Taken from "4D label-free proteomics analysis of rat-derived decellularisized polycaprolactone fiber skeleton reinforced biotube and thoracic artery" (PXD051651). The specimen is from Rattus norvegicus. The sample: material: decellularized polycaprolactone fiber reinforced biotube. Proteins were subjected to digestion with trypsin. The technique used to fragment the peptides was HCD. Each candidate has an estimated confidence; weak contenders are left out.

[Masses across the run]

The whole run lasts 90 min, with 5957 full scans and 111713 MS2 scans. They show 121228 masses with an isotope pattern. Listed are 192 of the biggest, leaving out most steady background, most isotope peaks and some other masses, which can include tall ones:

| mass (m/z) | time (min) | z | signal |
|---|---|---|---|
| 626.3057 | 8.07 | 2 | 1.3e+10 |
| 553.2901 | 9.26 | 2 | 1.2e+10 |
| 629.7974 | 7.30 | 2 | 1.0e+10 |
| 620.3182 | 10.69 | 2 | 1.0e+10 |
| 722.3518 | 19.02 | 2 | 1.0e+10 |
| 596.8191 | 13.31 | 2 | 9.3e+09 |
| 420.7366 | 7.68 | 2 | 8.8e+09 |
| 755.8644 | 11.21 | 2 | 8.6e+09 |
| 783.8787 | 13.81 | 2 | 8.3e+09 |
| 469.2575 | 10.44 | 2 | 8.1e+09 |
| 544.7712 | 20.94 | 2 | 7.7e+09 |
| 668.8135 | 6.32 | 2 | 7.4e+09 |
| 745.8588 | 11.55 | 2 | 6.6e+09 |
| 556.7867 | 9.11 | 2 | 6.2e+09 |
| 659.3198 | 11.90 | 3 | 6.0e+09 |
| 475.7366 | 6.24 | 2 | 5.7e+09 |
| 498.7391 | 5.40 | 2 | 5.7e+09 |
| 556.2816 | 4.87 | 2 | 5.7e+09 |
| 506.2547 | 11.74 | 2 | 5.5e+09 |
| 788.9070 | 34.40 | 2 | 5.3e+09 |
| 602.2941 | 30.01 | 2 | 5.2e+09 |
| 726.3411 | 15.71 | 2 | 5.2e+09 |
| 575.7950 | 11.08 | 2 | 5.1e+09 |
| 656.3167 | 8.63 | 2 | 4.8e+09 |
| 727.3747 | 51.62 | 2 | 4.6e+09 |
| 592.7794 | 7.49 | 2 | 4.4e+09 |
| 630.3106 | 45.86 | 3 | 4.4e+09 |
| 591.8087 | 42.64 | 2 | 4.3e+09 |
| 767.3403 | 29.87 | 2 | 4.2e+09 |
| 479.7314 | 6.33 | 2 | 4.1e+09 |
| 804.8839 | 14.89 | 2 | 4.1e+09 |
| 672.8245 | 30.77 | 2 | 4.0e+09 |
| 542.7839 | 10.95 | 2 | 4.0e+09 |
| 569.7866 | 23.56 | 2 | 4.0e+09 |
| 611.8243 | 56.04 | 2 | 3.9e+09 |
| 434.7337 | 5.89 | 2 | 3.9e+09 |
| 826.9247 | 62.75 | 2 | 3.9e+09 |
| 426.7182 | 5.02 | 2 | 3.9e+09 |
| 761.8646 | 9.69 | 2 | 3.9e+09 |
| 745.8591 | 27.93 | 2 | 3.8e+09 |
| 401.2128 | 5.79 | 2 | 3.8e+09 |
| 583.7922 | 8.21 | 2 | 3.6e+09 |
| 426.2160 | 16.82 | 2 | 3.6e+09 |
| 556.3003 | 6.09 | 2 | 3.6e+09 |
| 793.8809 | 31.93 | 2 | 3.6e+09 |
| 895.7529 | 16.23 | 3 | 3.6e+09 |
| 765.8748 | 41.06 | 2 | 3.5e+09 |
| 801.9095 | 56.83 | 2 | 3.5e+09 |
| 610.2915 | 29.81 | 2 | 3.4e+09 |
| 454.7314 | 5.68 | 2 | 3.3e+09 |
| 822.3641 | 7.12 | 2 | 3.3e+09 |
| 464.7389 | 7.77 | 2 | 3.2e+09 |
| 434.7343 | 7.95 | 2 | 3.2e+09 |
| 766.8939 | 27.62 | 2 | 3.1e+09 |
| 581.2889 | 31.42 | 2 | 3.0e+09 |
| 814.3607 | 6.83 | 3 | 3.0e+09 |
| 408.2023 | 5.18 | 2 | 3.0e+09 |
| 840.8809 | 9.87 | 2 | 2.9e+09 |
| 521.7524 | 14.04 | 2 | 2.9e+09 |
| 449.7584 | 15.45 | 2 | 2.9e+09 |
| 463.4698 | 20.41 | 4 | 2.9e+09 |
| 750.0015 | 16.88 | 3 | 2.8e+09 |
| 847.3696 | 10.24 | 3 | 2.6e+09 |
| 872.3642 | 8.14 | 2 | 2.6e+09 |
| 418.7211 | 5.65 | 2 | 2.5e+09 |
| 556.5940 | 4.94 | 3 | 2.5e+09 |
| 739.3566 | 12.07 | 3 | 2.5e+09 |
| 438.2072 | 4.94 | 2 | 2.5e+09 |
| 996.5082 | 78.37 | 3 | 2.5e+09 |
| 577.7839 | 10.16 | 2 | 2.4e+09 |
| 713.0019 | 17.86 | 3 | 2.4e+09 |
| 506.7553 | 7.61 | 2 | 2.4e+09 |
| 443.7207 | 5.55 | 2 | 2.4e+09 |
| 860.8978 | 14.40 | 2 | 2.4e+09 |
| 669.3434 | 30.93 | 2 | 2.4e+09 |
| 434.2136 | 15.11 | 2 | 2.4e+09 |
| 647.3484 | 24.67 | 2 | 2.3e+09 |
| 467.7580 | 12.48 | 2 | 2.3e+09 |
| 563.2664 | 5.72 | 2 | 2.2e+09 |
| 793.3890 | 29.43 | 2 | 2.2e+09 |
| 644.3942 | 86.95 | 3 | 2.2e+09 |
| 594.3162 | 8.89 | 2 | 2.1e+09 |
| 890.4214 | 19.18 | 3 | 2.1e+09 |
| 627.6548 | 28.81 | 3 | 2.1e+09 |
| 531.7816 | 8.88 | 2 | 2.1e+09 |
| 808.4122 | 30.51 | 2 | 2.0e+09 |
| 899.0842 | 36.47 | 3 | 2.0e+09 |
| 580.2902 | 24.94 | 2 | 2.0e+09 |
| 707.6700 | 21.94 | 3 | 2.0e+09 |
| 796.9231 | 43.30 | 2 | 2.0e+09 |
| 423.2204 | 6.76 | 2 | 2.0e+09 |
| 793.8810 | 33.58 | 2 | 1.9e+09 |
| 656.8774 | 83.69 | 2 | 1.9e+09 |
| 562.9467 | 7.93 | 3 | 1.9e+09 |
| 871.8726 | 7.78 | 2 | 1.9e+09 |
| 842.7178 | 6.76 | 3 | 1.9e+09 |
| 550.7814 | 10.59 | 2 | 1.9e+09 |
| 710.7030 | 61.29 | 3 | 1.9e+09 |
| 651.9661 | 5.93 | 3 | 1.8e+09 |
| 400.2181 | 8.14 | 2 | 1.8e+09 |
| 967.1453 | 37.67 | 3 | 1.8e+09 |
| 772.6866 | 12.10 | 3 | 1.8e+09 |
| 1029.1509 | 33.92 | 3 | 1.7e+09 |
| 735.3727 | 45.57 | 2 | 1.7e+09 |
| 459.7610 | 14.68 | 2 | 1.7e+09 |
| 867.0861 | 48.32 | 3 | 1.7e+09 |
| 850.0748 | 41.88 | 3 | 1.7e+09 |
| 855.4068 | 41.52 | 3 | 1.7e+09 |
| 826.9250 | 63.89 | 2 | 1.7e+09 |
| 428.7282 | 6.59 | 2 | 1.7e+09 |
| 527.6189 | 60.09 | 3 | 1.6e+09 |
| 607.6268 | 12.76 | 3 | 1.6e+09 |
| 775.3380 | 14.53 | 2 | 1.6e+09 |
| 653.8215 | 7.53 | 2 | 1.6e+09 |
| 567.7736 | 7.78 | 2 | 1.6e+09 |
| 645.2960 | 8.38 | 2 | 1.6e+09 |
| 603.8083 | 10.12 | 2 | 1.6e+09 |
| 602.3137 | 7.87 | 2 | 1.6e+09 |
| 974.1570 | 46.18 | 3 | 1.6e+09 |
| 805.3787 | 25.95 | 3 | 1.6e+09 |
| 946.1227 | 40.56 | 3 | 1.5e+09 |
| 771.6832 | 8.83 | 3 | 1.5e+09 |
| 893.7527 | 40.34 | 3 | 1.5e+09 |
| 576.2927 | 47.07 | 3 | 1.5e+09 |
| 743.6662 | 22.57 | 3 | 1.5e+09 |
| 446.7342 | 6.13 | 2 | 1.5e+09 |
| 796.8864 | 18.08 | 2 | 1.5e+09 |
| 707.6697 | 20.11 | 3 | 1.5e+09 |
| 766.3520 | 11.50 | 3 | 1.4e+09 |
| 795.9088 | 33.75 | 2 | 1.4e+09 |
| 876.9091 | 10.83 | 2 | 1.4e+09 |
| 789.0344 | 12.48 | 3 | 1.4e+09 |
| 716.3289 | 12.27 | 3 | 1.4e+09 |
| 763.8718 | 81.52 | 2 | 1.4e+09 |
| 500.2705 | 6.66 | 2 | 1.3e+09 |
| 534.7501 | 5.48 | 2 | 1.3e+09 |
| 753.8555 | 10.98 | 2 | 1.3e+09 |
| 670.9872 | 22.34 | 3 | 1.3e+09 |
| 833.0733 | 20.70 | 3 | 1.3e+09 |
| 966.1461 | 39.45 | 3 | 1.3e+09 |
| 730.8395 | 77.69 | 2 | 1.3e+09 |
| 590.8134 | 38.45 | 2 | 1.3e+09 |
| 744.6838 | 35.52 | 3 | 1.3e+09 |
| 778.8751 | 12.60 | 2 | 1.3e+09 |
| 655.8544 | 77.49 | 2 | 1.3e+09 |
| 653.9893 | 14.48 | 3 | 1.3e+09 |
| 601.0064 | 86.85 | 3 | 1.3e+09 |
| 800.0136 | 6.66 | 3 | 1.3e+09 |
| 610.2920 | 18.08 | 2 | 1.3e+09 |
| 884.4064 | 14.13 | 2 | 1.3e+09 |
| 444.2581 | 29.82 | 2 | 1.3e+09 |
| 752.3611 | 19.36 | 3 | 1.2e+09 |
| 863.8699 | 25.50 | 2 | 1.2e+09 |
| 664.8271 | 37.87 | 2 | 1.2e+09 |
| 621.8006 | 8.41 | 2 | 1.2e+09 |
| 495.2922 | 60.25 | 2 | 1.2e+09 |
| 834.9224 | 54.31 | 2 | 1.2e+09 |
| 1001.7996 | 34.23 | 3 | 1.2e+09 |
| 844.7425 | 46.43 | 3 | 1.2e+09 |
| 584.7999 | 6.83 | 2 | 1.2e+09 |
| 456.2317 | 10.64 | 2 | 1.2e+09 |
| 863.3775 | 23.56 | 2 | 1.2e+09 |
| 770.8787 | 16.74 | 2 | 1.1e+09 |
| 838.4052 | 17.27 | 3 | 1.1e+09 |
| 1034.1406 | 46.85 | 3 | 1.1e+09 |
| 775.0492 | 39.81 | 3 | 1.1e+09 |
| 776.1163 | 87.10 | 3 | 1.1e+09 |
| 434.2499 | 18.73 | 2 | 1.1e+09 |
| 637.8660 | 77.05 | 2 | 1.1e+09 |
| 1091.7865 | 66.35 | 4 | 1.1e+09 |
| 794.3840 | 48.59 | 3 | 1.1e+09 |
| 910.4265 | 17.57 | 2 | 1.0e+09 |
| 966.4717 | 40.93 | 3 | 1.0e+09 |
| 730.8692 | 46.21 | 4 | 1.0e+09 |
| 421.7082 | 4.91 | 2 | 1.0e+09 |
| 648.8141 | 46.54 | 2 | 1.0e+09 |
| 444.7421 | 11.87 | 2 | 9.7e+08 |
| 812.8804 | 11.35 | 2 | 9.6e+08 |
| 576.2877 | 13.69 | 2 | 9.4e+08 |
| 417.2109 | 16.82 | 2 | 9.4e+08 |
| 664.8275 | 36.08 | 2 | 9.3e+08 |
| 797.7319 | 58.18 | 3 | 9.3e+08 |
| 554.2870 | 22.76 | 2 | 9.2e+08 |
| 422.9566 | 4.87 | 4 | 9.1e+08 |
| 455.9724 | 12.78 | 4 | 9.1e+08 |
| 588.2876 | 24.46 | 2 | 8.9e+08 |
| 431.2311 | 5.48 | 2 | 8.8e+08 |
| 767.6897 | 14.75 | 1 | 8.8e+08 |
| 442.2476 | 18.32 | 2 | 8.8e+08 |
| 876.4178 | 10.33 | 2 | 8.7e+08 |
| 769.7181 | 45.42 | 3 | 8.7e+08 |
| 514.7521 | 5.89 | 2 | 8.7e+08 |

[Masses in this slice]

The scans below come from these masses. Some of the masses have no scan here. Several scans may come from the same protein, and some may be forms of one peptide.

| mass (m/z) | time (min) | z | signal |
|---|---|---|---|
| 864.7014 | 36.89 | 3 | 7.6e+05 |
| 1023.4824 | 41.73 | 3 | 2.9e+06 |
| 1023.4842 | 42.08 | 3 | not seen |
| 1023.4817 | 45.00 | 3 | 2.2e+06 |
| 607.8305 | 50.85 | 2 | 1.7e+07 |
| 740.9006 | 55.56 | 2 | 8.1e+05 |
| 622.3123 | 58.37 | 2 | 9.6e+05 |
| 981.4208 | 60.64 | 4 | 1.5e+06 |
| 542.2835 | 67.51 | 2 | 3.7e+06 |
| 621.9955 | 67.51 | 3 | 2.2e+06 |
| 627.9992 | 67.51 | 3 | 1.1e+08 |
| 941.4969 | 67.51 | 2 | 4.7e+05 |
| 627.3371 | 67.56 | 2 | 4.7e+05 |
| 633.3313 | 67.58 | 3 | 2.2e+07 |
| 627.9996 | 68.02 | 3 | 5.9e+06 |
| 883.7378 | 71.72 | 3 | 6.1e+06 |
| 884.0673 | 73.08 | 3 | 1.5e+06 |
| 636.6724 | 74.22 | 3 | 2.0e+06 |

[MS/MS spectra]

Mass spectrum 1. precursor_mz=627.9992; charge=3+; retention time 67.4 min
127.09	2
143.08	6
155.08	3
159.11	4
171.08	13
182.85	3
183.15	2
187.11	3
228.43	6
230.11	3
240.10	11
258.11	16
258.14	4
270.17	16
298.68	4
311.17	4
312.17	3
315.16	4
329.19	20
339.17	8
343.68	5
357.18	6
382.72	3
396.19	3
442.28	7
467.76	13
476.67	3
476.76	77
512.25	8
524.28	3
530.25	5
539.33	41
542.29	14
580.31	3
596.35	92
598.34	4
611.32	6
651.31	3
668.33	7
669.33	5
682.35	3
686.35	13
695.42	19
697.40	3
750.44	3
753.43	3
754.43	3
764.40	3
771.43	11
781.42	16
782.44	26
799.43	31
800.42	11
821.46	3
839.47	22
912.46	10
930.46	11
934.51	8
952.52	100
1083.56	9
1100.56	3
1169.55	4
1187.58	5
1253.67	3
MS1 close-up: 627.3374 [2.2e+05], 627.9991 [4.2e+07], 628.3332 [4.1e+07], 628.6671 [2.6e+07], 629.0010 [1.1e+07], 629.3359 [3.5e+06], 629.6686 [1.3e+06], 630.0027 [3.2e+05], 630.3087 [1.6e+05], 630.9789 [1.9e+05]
Labelled peaks:
mz,ion
127.09,internal GP-CO
143.08,internal P[+15.9949]G-CO
155.08,internal GP
159.11,internal SV-CO
171.08,internal P[+15.9949]G
187.11,internal SV
240.10,internal P[+15.9949]GS-H2O
258.11,internal P[+15.9949]GS
258.14,b3
270.17,y5 2+
298.68,y6 2+
312.17,y3-NH3
315.16,b4
329.19,y3
382.72,y8-H2O 2+
442.28,y4
467.76,y10-H2O 2+
476.76,y10 2+
512.25,b6-H2O
530.25,b6
539.33,y5
542.29,y11 2+
596.35,y6
611.32,b7-H2O
668.33,b8-H2O
669.33,b8-NH3
686.35,b8
695.42,y7
771.43,a9
781.42,b9-H2O
782.44,y8
799.43,b9
821.46,y9-H2O
839.47,y9
912.46,b10-H2O
930.46,b10
934.51,y10-H2O
952.52,y10
1083.56,y11
1100.56,b12
1169.55,b13-H2O
1187.58,b13
1253.67,y13
Best match: SGLGSQVGLMP[+15.9949]GSVGPIGPR (99%)
Source protein: Collagen type V alpha 2 chain (Col5a2, A0A8I6GEX8)

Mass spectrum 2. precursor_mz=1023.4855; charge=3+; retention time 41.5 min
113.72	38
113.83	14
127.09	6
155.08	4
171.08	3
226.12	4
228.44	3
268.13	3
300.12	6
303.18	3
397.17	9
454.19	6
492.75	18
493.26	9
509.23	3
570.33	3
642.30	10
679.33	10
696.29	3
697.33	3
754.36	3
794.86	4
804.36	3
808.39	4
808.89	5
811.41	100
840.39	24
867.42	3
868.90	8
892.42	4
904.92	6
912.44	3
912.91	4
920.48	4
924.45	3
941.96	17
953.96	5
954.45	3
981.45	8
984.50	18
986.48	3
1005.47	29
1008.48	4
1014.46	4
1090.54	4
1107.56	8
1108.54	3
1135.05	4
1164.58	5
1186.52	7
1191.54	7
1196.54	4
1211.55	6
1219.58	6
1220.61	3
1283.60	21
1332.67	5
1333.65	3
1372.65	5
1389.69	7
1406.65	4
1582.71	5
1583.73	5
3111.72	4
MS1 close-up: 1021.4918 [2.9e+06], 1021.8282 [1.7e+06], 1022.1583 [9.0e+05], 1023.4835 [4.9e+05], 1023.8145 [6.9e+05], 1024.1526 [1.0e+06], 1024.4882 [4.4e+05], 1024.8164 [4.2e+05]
Labelled peaks:
mz,ion
127.09,a2
155.08,b2
226.12,internal GPA
268.13,internal GPP[+15.9949]
300.12,internal P[+15.9949]GE
303.18,y3
397.17,internal PP[+15.9949]GE
492.75,y10 2+
570.33,y6
642.30,y13 2+
808.39,y17-CH4SO 2+
808.89,y17-CH4SO 2+ isotope
840.39,y17 2+
868.90,y18 2+
981.45,y21 2+
984.50,y10
1008.48,b11
1090.54,b12-NH3
1107.56,b12
1164.58,b13
1283.60,y13
1332.67,b15
1372.65,b16-NH3
1389.69,b16
1582.71,y16
Best match: GPQGLQGQQGGVGPAGPP[+15.9949]GEP[+15.9949]GEP[+15.9949]GPM[+15.9949]GPIGAR (30%); else GPQGLQGQQGGVGPAGPP[+15.9949]GEP[+15.9949]GEP[+15.9949]GP[+15.9949]MGPIGAR (5%); else anything else (65%)
Same sequence; the site is what is uncertain.
Source protein: Collagen type V alpha 2 chain (Col5a2, A0A8I6GEX8), if the peptide is right

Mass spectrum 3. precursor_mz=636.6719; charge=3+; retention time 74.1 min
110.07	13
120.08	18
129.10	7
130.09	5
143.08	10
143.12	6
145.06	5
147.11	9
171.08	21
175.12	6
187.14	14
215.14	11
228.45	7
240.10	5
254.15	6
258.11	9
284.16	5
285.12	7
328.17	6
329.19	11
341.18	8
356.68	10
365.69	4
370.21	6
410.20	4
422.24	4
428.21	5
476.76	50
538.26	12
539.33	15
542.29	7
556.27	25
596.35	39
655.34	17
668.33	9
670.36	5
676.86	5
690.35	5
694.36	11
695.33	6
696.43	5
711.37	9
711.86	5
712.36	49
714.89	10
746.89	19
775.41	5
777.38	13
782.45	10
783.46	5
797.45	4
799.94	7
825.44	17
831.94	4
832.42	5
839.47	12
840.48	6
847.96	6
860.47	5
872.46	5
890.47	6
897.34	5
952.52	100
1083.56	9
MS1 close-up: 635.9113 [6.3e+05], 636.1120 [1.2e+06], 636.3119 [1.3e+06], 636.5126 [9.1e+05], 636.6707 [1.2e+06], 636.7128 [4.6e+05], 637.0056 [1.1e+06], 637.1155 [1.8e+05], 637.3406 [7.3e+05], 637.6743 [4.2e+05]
Compared with scan 1, this peptide measures about 26.02 Da heavier. The peaks in common include that scan's y5, y6, y8, y9, y10, y10 2+, y11 and y11 2+. Moved by the same mass: that scan's b3 to 284.16, b4 to 341.18, b6 to 556.27, b8 to 712.36, b9 to 825.44.
Labelled peaks:
mz,ion
143.08,a2
145.06,internal GS
171.08,b2
175.12,y1
240.10,internal P[+15.9949]GS-H2O
254.15,internal VGP
258.11,internal P[+15.9949]GS
284.16,b3
329.19,y3
341.18,b4
410.20,b5-H2O
428.21,b5
476.76,y10 2+
538.26,b6-H2O
539.33,y5
542.29,y11 2+
556.27,b6
596.35,y6
655.34,b7
694.36,b8-H2O
695.33,b8-NH3
712.36,b8
775.41,y16-H2O 2+
782.45,y8
797.45,a9
825.44,b9
839.47,y9
860.47,y18-H2O 2+
952.52,y10
1083.56,y11
Best match: [+26.0157]-SGLGSQVGLMP[+15.9949]GSVGPIGPR (90%)
Source protein: Collagen type V alpha 2 chain (Col5a2, A0A8I6GEX8)

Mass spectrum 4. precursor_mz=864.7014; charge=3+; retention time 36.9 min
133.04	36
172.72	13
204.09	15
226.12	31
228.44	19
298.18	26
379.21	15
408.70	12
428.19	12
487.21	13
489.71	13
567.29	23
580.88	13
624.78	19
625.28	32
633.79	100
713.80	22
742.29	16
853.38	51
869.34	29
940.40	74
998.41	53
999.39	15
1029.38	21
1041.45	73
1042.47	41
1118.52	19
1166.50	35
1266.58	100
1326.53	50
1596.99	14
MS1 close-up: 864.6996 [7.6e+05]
Labelled peaks:
mz,ion
133.04,imm C(cam)
226.12,internal PQ
298.18,b3
379.21,y3
567.29,y5
624.78,y13-H2O 2+
625.28,y13-NH3 2+
633.79,y13 2+
713.80,y14 2+
853.38,y9
869.34,y17-NH3 2+
940.40,y10
998.41,b9
1041.45,y11
1166.50,b11
1266.58,y13
1326.53,b12
Best match: PVTPPGEC[+57.0215]C[+57.0215]PAC[+57.0215]PQTSGGGDTSFGR (90%)
Source protein: Collagen type V alpha 2 chain (Col5a2, A0A8I6GEX8)

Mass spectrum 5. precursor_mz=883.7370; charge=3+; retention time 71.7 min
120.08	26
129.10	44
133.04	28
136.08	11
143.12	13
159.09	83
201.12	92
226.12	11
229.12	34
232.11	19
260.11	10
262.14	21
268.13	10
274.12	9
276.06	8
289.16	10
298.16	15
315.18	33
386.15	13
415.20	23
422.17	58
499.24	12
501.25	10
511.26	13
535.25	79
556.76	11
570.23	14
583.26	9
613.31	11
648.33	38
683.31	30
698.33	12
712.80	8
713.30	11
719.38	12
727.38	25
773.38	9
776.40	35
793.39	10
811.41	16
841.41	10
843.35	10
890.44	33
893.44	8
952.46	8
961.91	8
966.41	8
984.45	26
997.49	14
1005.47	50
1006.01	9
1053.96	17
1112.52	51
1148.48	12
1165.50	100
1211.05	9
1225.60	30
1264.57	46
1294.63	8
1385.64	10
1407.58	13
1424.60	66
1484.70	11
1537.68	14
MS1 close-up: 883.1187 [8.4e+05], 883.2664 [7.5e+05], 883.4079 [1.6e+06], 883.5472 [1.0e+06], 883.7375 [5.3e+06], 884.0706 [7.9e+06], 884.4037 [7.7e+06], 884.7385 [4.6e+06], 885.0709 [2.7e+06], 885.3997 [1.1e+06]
Labelled peaks:
mz,ion
129.10,y1-H2O
133.04,imm C(cam)
159.09,imm W
201.12,a2
229.12,b2
232.11,internal C[+57.0215]V-CO
260.11,internal C[+57.0215]V
262.14,y2
268.13,y4 2+
274.12,internal IC[+57.0215]
276.06,internal C[+57.0215]D
315.18,internal WK
386.15,internal PC[+57.0215]Q
415.20,b3
422.17,y3
501.25,internal QIC[+57.0215]V
535.25,y4
556.76,b9 2+
583.26,y10 2+
613.31,b10 2+
648.33,y5
712.80,y12 2+
713.30,y12 2+ isotope
719.38,y6
727.38,b6
776.40,y7
890.44,y8
961.91,y16 2+
984.45,b8
1005.47,y9
1053.96,y18 2+
1112.52,b9
1148.48,y10-NH3
1165.50,y10
1211.05,y20 2+
1225.60,b10
1264.57,y11
1385.64,b11
1407.58,y12-NH3
1424.60,y12
1484.70,b12
1537.68,y13
Best match: DIWKPSPC[+57.0215]QIC[+57.0215]VC[+57.0215]DNGAILC[+57.0215]DK (99%)
Source protein: Collagen type V alpha 2 chain (Col5a2, A0A8I6GEX8)

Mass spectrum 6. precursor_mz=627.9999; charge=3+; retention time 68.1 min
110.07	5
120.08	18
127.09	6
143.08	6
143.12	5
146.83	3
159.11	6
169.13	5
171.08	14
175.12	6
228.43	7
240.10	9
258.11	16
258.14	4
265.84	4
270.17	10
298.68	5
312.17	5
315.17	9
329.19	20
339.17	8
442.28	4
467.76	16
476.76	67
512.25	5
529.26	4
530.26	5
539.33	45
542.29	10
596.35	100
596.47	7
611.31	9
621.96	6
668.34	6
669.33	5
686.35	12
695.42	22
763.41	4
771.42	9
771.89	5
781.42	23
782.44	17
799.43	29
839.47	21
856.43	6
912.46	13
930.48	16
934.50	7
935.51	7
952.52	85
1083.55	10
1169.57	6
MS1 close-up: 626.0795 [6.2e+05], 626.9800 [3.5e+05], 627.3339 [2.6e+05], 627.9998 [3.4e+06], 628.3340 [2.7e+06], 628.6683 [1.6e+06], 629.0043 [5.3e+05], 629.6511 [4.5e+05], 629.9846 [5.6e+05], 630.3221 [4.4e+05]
Same precursor as scan 1. Shared peaks include that scan's y6 2+, y7, y8, y9, y10, y10 2+, y11 and y11 2+.
Labelled peaks:
mz,ion
143.08,internal P[+15.9949]G-CO
171.08,internal P[+15.9949]G
175.12,y1
240.10,internal P[+15.9949]GS-H2O
258.11,internal P[+15.9949]GS
258.14,b3
270.17,y5 2+
298.68,y6 2+
312.17,y3-NH3
315.17,b4
329.19,y3
442.28,y4
467.76,y10-H2O 2+
476.76,y10 2+
512.25,b6-H2O
530.26,b6
539.33,y5
542.29,y11 2+
596.35,y6
611.31,b7-H2O
668.34,b8-H2O
669.33,b8-NH3
686.35,b8
695.42,y7
781.42,b9-H2O
782.44,y8
799.43,b9
839.47,y9
912.46,b10-H2O
930.48,b10
934.50,y10-H2O
935.51,y10-NH3
952.52,y10
1083.55,y11
1169.57,b13-H2O
Best match: SGLGSQVGLMP[+15.9949]GSVGPIGPR (99%)
Source protein: Collagen type V alpha 2 chain (Col5a2, A0A8I6GEX8)

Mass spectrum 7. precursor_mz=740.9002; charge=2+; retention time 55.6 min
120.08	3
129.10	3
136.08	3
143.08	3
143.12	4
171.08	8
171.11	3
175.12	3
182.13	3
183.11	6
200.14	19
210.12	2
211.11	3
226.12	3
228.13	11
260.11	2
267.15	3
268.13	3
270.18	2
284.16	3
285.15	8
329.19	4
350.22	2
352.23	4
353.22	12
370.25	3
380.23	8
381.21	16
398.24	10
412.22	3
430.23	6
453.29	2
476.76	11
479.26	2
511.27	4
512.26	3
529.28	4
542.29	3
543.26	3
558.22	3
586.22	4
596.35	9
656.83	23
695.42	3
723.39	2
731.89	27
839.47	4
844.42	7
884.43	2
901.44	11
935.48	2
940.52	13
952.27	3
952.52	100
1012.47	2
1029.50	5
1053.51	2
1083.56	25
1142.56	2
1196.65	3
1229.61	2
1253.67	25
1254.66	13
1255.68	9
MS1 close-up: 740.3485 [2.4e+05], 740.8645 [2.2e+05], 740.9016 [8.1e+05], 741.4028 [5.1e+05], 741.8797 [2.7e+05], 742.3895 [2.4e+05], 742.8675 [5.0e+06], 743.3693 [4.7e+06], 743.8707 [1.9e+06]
Compared with scan 1, this peptide measures about 401.19 Da lighter. Shared peaks include that scan's y6, y7, y9, y10, y10 2+, y11, y11 2+ and y13. Moved by the same mass: scan 1's b8 to 285.15 (b3 here), b9 to 398.24 (b4 here), b10 to 529.28 (b5 here).
Labelled peaks:
mz,ion
143.08,internal P[+15.9949]G-CO
143.12,internal GL-CO
171.08,internal P[+15.9949]G
171.11,internal GL
175.12,y1
200.14,a2
210.12,b2-H2O
211.11,b2-NH3
228.13,b2
267.15,b3-H2O
268.13,b3-NH3
270.18,internal VGL
285.15,b3
329.19,y3
370.25,a4
380.23,b4-H2O
381.21,b4-NH3
398.24,b4
476.76,y10 2+
511.27,b5-H2O
512.26,b5-NH3
529.28,b5
542.29,y11 2+
596.35,y6
695.42,y7
731.89,precursor-H2O 2+
839.47,y9
935.48,y10-NH3
952.52,y10
1083.56,y11
1196.65,y12
1253.67,y13
Best match: QVGLMP[+15.9949]GSVGPIGPR (99%)
Source protein: Collagen type V alpha 2 chain (Col5a2, A0A8I6GEX8)

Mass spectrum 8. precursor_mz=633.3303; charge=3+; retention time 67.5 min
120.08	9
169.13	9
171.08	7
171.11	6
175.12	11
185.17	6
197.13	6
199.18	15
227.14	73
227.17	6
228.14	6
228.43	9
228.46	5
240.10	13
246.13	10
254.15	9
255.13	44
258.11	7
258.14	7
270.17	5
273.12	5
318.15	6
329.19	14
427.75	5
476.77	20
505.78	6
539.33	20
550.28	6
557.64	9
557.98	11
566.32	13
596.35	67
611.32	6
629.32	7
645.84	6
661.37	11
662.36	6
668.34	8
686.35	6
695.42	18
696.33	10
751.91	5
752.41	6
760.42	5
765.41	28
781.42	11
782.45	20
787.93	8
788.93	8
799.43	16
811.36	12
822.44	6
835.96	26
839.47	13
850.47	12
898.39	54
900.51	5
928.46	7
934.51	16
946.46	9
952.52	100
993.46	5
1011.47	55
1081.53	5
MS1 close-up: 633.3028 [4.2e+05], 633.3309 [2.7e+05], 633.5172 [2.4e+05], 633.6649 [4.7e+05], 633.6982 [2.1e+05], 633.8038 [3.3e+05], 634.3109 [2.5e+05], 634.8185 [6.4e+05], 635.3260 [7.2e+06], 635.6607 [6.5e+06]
Relative to scan 6, this peptide measures about 15.99 Da heavier. The peaks in common include scan 6's y5, y5 2+, y6, y7, y8, y9, y10 and y10 2+. Shifted by that mass, divided by the ion's charge: scan 6's b10 to 946.46, y11 2+ to 550.28.
Labelled peaks:
mz,ion
171.08,internal P[+15.9949]G
171.11,internal GL
175.12,y1
240.10,internal P[+15.9949]GS-H2O
254.15,internal VGP
258.11,internal P[+15.9949]GS
258.14,b3
270.17,y5 2+
273.12,internal GSQ
318.15,internal GLM[+15.9949]
329.19,y3
476.77,y10 2+
539.33,y5
550.28,y11 2+
596.35,y6
611.32,b7-H2O
629.32,b7
668.34,b8-H2O
686.35,b8
695.42,y7
781.42,b9-H2O
782.45,y8
799.43,b9
822.44,y9-NH3
839.47,y9
928.46,b10-H2O
934.51,y10-H2O
946.46,b10
952.52,y10
Best match: SGLGSQVGLM[+15.9949]P[+15.9949]GSVGPIGPR (90%)
Source protein: Collagen type V alpha 2 chain (Col5a2, A0A8I6GEX8)

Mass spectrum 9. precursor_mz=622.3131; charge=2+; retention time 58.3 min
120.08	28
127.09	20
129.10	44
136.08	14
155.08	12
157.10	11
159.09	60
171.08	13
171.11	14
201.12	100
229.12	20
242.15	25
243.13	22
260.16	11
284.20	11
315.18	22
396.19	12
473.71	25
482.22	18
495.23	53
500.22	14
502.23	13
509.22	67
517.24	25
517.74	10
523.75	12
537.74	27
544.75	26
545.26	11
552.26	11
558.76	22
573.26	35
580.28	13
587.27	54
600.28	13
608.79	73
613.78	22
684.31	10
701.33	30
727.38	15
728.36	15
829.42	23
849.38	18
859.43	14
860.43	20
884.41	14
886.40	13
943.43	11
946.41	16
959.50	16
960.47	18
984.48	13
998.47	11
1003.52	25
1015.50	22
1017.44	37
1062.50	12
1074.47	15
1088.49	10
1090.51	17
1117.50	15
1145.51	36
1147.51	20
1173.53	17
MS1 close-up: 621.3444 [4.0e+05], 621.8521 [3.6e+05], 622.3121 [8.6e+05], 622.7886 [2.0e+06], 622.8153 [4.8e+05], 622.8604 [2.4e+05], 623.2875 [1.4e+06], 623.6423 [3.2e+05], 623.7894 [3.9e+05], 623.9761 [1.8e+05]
Labelled peaks:
mz,ion
159.09,imm W
201.12,a2
229.12,b2
242.15,y2-H2O
243.13,y2-NH3
260.16,y2
500.22,y4-NH3
517.24,y4
684.31,y6-NH3
701.33,y6
727.38,b6
829.42,y7
984.48,b8
998.47,y8-NH3
1015.50,y8
Best match: DIWKPSPC[+57.0215]QI (99%)
Source protein: Collagen type V alpha 2 chain (Col5a2, A0A8I6GEX8)

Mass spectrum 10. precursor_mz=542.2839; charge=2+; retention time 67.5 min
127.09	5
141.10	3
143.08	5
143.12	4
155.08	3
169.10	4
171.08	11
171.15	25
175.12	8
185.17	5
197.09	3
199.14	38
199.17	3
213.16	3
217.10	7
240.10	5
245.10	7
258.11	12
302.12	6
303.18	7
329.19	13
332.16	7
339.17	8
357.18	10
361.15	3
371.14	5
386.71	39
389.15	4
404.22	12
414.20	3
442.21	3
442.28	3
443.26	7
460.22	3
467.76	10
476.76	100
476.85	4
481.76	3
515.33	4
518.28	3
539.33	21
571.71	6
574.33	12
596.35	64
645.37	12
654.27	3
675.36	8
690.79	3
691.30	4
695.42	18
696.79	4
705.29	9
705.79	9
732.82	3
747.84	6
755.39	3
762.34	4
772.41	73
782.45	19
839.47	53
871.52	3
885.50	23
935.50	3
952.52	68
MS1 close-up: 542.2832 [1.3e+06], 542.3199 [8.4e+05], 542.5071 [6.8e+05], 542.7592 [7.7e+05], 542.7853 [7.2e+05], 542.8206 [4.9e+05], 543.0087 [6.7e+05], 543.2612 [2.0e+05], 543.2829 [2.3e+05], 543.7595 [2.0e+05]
Compared with scan 7, this peptide measures about 397.23 Da lighter. Shared peaks include that scan's y1, y6, y7, y9, y10 and y10 2+.
Labelled peaks:
mz,ion
127.09,internal GP-CO
143.08,internal P[+15.9949]G-CO
155.08,internal GP
171.08,internal P[+15.9949]G
175.12,y1
217.10,a2
240.10,internal P[+15.9949]GS-H2O
245.10,b2
258.11,internal P[+15.9949]GS
302.12,b3
357.18,internal P[+15.9949]GSV
361.15,a4
371.14,b4-H2O
389.15,b4
414.20,internal P[+15.9949]GSVG
442.28,y4
467.76,y10-H2O 2+
476.76,y10 2+
539.33,y5
596.35,y6
695.42,y7
782.45,y8
839.47,y9
935.50,y10-NH3
952.52,y10
Best match: MP[+15.9949]GSVGPIGPR (99%)
Source protein: Collagen type V alpha 2 chain (Col5a2, A0A8I6GEX8)

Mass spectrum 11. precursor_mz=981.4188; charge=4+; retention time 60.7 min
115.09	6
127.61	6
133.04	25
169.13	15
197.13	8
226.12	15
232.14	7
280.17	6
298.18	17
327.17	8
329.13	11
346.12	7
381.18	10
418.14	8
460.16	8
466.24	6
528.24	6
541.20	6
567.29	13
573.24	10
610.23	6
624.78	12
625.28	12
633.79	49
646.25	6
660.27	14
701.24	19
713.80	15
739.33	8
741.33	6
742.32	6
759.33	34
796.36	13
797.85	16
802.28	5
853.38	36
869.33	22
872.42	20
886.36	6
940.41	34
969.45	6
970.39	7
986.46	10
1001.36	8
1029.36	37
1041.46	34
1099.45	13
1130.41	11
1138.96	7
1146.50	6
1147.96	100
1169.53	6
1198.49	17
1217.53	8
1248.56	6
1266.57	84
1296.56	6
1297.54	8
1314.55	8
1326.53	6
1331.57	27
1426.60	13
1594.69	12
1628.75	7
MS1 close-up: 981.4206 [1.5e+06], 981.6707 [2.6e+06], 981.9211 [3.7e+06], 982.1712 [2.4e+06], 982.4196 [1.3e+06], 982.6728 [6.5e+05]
Relative to scan 4, this peptide measures about 1330.56 Da heavier. Recurring here: that scan's y5, y9, y10, y11, y13, y13 2+ and y14 2+. Shifted by that mass: that scan's b3 to 1628.75 (b14 here).
Labelled peaks:
mz,ion
133.04,imm C(cam)
169.13,internal PV-CO
197.13,internal PV
226.12,internal PQ
232.14,y2
280.17,internal PVT-H2O
298.18,internal PVT
327.17,internal PQT
329.13,internal C[+57.0215]PA
346.12,internal NC[+57.0215]A
381.18,internal PPGE
418.14,internal EC[+57.0215]Q
460.16,internal NC[+57.0215]AN
466.24,y4
528.24,internal PQTSGG
541.20,internal PPGEC[+57.0215]
567.29,y5
624.78,y13-H2O 2+
625.28,y13-NH3 2+
633.79,y13 2+
660.27,b5
701.24,internal PPGEC[+57.0215]C[+57.0215]
713.80,y14 2+
739.33,y7
741.33,b6-H2O
759.33,b6
796.36,y8
797.85,y16 2+
853.38,y9
872.42,b7
940.41,y10
986.46,b8
1041.46,y11
1099.45,y21 2+
1138.96,y22-H2O 2+
1146.50,b9
1147.96,y22 2+
1169.53,y12
1198.49,y23 2+
1217.53,b10
1248.56,y13-H2O
1266.57,y13
1296.56,y25 2+
1314.55,b11-NH3
1331.57,b11
1426.60,y14
1594.69,y16
1628.75,b14
Best match: IEC[+57.0215]QEVLNC[+57.0215]ANPVTPPGEC[+57.0215]C[+57.0215]PAC[+57.0215]PQTSGGGDTSFGR (99%)
Source protein: Collagen type V alpha 2 chain (Col5a2, A0A8I6GEX8)

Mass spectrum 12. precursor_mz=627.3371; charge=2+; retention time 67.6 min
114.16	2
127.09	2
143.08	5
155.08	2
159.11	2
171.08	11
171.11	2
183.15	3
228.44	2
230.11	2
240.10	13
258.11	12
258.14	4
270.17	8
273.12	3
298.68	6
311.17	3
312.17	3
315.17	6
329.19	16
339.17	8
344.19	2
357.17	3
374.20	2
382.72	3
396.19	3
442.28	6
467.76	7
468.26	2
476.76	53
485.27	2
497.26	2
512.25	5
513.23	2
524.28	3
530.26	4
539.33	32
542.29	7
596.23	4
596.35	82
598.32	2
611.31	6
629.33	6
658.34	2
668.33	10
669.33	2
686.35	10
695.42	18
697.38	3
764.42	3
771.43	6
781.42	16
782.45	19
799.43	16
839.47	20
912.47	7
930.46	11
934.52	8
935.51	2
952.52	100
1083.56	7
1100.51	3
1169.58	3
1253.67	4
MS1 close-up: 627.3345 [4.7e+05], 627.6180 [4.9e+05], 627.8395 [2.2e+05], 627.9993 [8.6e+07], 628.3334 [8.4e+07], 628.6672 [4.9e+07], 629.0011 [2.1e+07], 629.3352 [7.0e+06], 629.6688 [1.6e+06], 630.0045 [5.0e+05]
Compared with scan 10, this peptide measures about 170.11 Da heavier. Recurring here: scan 10's y4, y5, y6, y7, y8, y9, y10 and y10 2+.
Labelled peaks:
mz,ion
127.09,internal GP-CO
143.08,internal P[+15.9949]G-CO
155.08,internal GP
171.08,internal P[+15.9949]G
171.11,b2
240.10,internal P[+15.9949]GS-H2O
258.11,internal P[+15.9949]GS
298.68,y6 2+
312.17,y3-NH3
329.19,y3
357.17,internal P[+15.9949]GSV
382.72,y8-H2O 2+
442.28,y4
467.76,y10-H2O 2+
468.26,y10-NH3 2+
476.76,y10 2+
539.33,y5
542.29,y11 2+
596.35,y6
695.42,y7
782.45,y8
839.47,y9
934.52,y10-H2O
935.51,y10-NH3
952.52,y10
1083.56,y11
1253.67,precursor
Best match: GLMP[+15.9949]GSVGPIGPR (99%)
Source protein: Collagen type V alpha 2 chain (Col5a2, A0A8I6GEX8)

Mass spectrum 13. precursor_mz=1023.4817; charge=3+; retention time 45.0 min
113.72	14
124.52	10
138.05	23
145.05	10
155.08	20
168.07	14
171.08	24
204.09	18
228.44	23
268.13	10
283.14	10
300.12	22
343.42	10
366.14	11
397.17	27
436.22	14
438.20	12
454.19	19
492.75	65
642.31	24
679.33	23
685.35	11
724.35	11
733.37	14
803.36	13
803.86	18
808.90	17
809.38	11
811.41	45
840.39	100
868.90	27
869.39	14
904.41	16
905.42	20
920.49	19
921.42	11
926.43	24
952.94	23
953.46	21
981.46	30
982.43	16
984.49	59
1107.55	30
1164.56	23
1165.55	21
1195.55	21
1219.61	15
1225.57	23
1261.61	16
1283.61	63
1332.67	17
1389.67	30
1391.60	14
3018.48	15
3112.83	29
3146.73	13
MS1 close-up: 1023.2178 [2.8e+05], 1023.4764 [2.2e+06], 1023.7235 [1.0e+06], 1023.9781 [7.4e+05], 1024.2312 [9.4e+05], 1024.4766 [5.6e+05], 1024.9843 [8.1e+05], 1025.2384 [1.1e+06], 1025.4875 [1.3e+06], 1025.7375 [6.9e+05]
Labelled peaks:
mz,ion
155.08,b2
171.08,internal P[+15.9949]G
283.14,b3
300.12,internal P[+15.9949]GE
397.17,internal PP[+15.9949]GE
436.22,y9 2+
492.75,y10 2+
642.31,y13 2+
840.39,y17 2+
868.90,y18 2+
904.41,y19 2+
952.94,y20 2+
981.46,y21 2+
984.49,y10
1107.55,b12
1164.56,b13
1219.61,y13-CH4SO
1261.61,b14
1283.61,y13
1332.67,b15
1389.67,b16
Best match: GPQGLQGQQGGVGPAGPP[+15.9949]GEP[+15.9949]GEP[+15.9949]GPM[+15.9949]GPIGAR (15%); else GPQGLQGQQGGVGPAGPP[+15.9949]GEP[+15.9949]GEPGPM[+15.9949]GP[+15.9949]IGAR (10%); else GPQGLQGQQGGVGPAGPP[+15.9949]GEP[+15.9949]GEP[+15.9949]GP[+15.9949]MGPIGAR (5%); else GPQGLQGQQGGVGPAGPP[+15.9949]GEP[+15.9949]GEP[+15.9949]GPMGP[+15.9949]IGAR (5%); else anything else (65%)
Same sequence; the site is what is uncertain.
Source protein: Collagen type V alpha 2 chain (Col5a2, A0A8I6GEX8), if the peptide is right

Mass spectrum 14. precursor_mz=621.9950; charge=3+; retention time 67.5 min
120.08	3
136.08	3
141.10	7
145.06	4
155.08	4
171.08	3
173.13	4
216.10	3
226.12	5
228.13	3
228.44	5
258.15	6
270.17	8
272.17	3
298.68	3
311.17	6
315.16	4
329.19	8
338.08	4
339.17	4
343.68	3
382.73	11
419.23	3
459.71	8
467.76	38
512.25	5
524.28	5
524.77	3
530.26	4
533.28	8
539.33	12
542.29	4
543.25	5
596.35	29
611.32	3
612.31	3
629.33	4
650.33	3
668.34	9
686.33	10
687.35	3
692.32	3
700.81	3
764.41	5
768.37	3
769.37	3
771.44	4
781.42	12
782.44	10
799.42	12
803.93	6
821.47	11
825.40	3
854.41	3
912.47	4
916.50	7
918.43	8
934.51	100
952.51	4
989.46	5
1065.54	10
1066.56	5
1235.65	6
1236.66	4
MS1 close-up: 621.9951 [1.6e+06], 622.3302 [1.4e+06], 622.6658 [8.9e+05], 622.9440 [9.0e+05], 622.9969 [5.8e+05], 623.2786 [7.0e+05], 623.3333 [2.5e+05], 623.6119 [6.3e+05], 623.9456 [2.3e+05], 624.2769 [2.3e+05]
Against scan 1, this peptide measures about 18.01 Da lighter. The peaks in common include scan 1's b3, b4, b6, b9, y3, y5, y6 and y6 2+. Moved by the same mass, divided by the ion's charge: scan 1's y9 to 821.47, y10 to 934.51, y10 2+ to 467.76, y11 to 1065.54, y11 2+ to 533.28.
Labelled peaks:
mz,ion
145.06,b2
155.08,internal GP
171.08,internal P[+15.9949]G
216.10,internal SQ
226.12,internal GS[-18.0106]V
228.13,internal QV
258.15,b3
272.17,y2
298.68,y6 2+
315.16,b4
329.19,y3
339.17,internal P[+15.9949]GS[-18.0106]V
382.73,y8 2+
467.76,y10 2+
512.25,b6-H2O
524.28,y11-H2O 2+
524.77,y11-NH3 2+
530.26,b6
533.28,y11 2+
539.33,y5
596.35,y6
611.32,b7-H2O
612.31,b7-NH3
629.33,b7
668.34,b8-H2O
771.44,a9
781.42,b9-H2O
799.42,b9
803.93,y17 2+
821.47,y9
912.47,b10-H2O
916.50,y10-H2O
934.51,y10
1065.54,y11
1235.65,y13
Best match: SGLGSQVGLMP[+15.9949]GS[-18.0106]VGPIGPR (90%)
Source protein: Collagen type V alpha 2 chain (Col5a2, A0A8I6GEX8)

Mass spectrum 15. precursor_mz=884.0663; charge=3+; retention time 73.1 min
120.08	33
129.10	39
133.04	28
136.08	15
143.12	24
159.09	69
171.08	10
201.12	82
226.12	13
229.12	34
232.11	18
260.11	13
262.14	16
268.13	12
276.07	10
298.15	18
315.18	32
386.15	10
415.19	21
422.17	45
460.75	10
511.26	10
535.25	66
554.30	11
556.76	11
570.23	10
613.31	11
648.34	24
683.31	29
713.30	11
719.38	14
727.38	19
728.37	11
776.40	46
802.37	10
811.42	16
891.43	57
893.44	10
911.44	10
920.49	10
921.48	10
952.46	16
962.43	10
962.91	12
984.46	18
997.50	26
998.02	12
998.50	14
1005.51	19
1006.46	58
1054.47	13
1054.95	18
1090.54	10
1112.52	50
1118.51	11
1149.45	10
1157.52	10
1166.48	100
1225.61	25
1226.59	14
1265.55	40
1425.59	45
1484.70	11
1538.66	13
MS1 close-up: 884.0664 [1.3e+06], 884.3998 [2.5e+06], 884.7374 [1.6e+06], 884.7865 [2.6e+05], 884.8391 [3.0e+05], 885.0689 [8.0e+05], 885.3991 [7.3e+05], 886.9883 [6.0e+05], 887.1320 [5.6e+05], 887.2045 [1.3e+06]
Compared with scan 5, the neutral mass is about 0.99 Da heavier. Shared peaks include scan 5's b12, y2, y3, y4, y4 2+, y5, y6 and y7. Shifted by that mass: that scan's y8 to 891.43, y9 to 1006.46, y10 to 1166.48, y11 to 1265.55, y12 to 1425.59.
Labelled peaks:
mz,ion
129.10,y1-H2O
133.04,imm C(cam)
159.09,imm W
201.12,a2
229.12,b2
232.11,internal C[+57.0215]V-CO
260.11,internal C[+57.0215]V
262.14,y2
268.13,y4 2+
276.07,internal C[+57.0215]D
315.18,internal WK
386.15,internal PC[+57.0215]Q
415.19,b3
422.17,y3
535.25,y4
556.76,b9 2+
570.23,internal PSPC[+57.0215]Q
613.31,b10 2+
648.34,y5
713.30,y12 2+
719.38,y6
727.38,b6
776.40,y7
891.43,y8
984.46,b8
1006.46,y9
1054.47,y18 2+
1112.52,b9
1118.51,y19 2+
1149.45,y10-NH3
1166.48,y10
1225.61,b10
1265.55,y11
1425.59,y12
1484.70,b12
1538.66,y13
Best match: DIWKPSPC[+57.0215]QIC[+57.0215]VC[+57.0215]DN[+0.9840]GAILC[+57.0215]DK (99%)
Source protein: Collagen type V alpha 2 chain (Col5a2, A0A8I6GEX8)

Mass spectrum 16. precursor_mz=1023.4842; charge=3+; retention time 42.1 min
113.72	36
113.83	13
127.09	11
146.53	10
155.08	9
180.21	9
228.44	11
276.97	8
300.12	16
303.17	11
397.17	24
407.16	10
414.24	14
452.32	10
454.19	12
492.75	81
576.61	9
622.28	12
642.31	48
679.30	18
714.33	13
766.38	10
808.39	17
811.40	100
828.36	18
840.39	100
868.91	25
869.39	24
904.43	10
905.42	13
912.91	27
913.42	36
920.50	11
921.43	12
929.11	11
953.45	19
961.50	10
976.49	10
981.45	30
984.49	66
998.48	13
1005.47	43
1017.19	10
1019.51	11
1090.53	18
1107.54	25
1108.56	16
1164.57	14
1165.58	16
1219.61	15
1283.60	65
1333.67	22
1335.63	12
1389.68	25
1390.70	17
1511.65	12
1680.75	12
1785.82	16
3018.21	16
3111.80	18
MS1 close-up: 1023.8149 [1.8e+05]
Labelled peaks:
mz,ion
127.09,a2
155.08,b2
300.12,internal P[+15.9949]GE
303.17,y3
397.17,internal PP[+15.9949]GE
492.75,y10 2+
642.31,y13 2+
766.38,b8
808.39,y17-CH4SO 2+
840.39,y17 2+
868.91,y18 2+
904.43,y19 2+
981.45,y21 2+
984.49,y10
1090.53,b12-NH3
1107.54,b12
1164.57,b13
1283.60,y13
1389.68,b16
1785.82,b20
Best match: GPQGLQGQQGGVGPAGPP[+15.9949]GEP[+15.9949]GEP[+15.9949]GPM[+15.9949]GPIGAR (20%); else GPQGLQGQQGGVGPAGPP[+15.9949]GEP[+15.9949]GEP[+15.9949]GP[+15.9949]MGPIGAR (5%); else GPQGLQGQQGGVGPAGPP[+15.9949]GEP[+15.9949]GEP[+15.9949]GPMGP[+15.9949]IGAR (5%); else anything else (70%)
Same sequence; the site is what is uncertain.
Source protein: Collagen type V alpha 2 chain (Col5a2, A0A8I6GEX8), if the peptide is right

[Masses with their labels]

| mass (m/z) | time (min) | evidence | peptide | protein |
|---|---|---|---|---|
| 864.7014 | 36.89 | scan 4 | PVTPPGEC[+57.0215]C[+57.0215]PAC[+57.0215]PQTSGGGDTSFGR | Col5a2 |
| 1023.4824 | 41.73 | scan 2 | GPQGLQGQQGGVGPAGPP[+15.9949]GEP[+15.9949]GEP[+15.9949]GPM[+15.9949]GPIGAR (only a guess) | Col5a2, if the peptide is right |
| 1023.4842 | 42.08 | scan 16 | GPQGLQGQQGGVGPAGPP[+15.9949]GEP[+15.9949]GEP[+15.9949]GPM[+15.9949]GPIGAR (only a guess) | Col5a2, if the peptide is right |
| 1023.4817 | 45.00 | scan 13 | GPQGLQGQQGGVGPAGPP[+15.9949]GEP[+15.9949]GEP[+15.9949]GPM[+15.9949]GPIGAR (only a guess) | Col5a2, if the peptide is right |
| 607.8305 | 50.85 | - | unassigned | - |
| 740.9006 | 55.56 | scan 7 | QVGLMP[+15.9949]GSVGPIGPR | Col5a2 |
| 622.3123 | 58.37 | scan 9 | DIWKPSPC[+57.0215]QI | Col5a2 |
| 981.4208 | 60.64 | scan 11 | IEC[+57.0215]QEVLNC[+57.0215]ANPVTPPGEC[+57.0215]C[+57.0215]PAC[+57.0215]PQTSGGGDTSFGR | Col5a2 |
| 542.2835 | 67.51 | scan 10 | MP[+15.9949]GSVGPIGPR | Col5a2 |
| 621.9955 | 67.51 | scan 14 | SGLGSQVGLMP[+15.9949]GS[-18.0106]VGPIGPR | Col5a2 |
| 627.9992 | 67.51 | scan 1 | SGLGSQVGLMP[+15.9949]GSVGPIGPR | Col5a2 |
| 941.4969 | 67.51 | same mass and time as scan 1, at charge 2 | SGLGSQVGLMP[+15.9949]GSVGPIGPR | Col5a2 |
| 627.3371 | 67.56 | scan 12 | GLMP[+15.9949]GSVGPIGPR | Col5a2 |
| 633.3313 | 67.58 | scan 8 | SGLGSQVGLM[+15.9949]P[+15.9949]GSVGPIGPR | Col5a2 |
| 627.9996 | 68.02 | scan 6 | SGLGSQVGLMP[+15.9949]GSVGPIGPR | Col5a2 |
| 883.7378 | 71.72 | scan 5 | DIWKPSPC[+57.0215]QIC[+57.0215]VC[+57.0215]DNGAILC[+57.0215]DK | Col5a2 |
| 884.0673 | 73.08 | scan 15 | DIWKPSPC[+57.0215]QIC[+57.0215]VC[+57.0215]DN[+0.9840]GAILC[+57.0215]DK | Col5a2 |
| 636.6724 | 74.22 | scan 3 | [+26.0157]-SGLGSQVGLMP[+15.9949]GSVGPIGPR | Col5a2 |

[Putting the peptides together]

- Scans 1, 3, 4, 5, 6, 7, 8, 9, 10, 11, 12, 14 and 15: 8 peptides of Collagen type V alpha 2 chain (Col5a2, A0A8I6GEX8). These scans cover residues 51-108 and 201-220 of its 1498 residues. Scans 2, 13 and 16 may belong here too.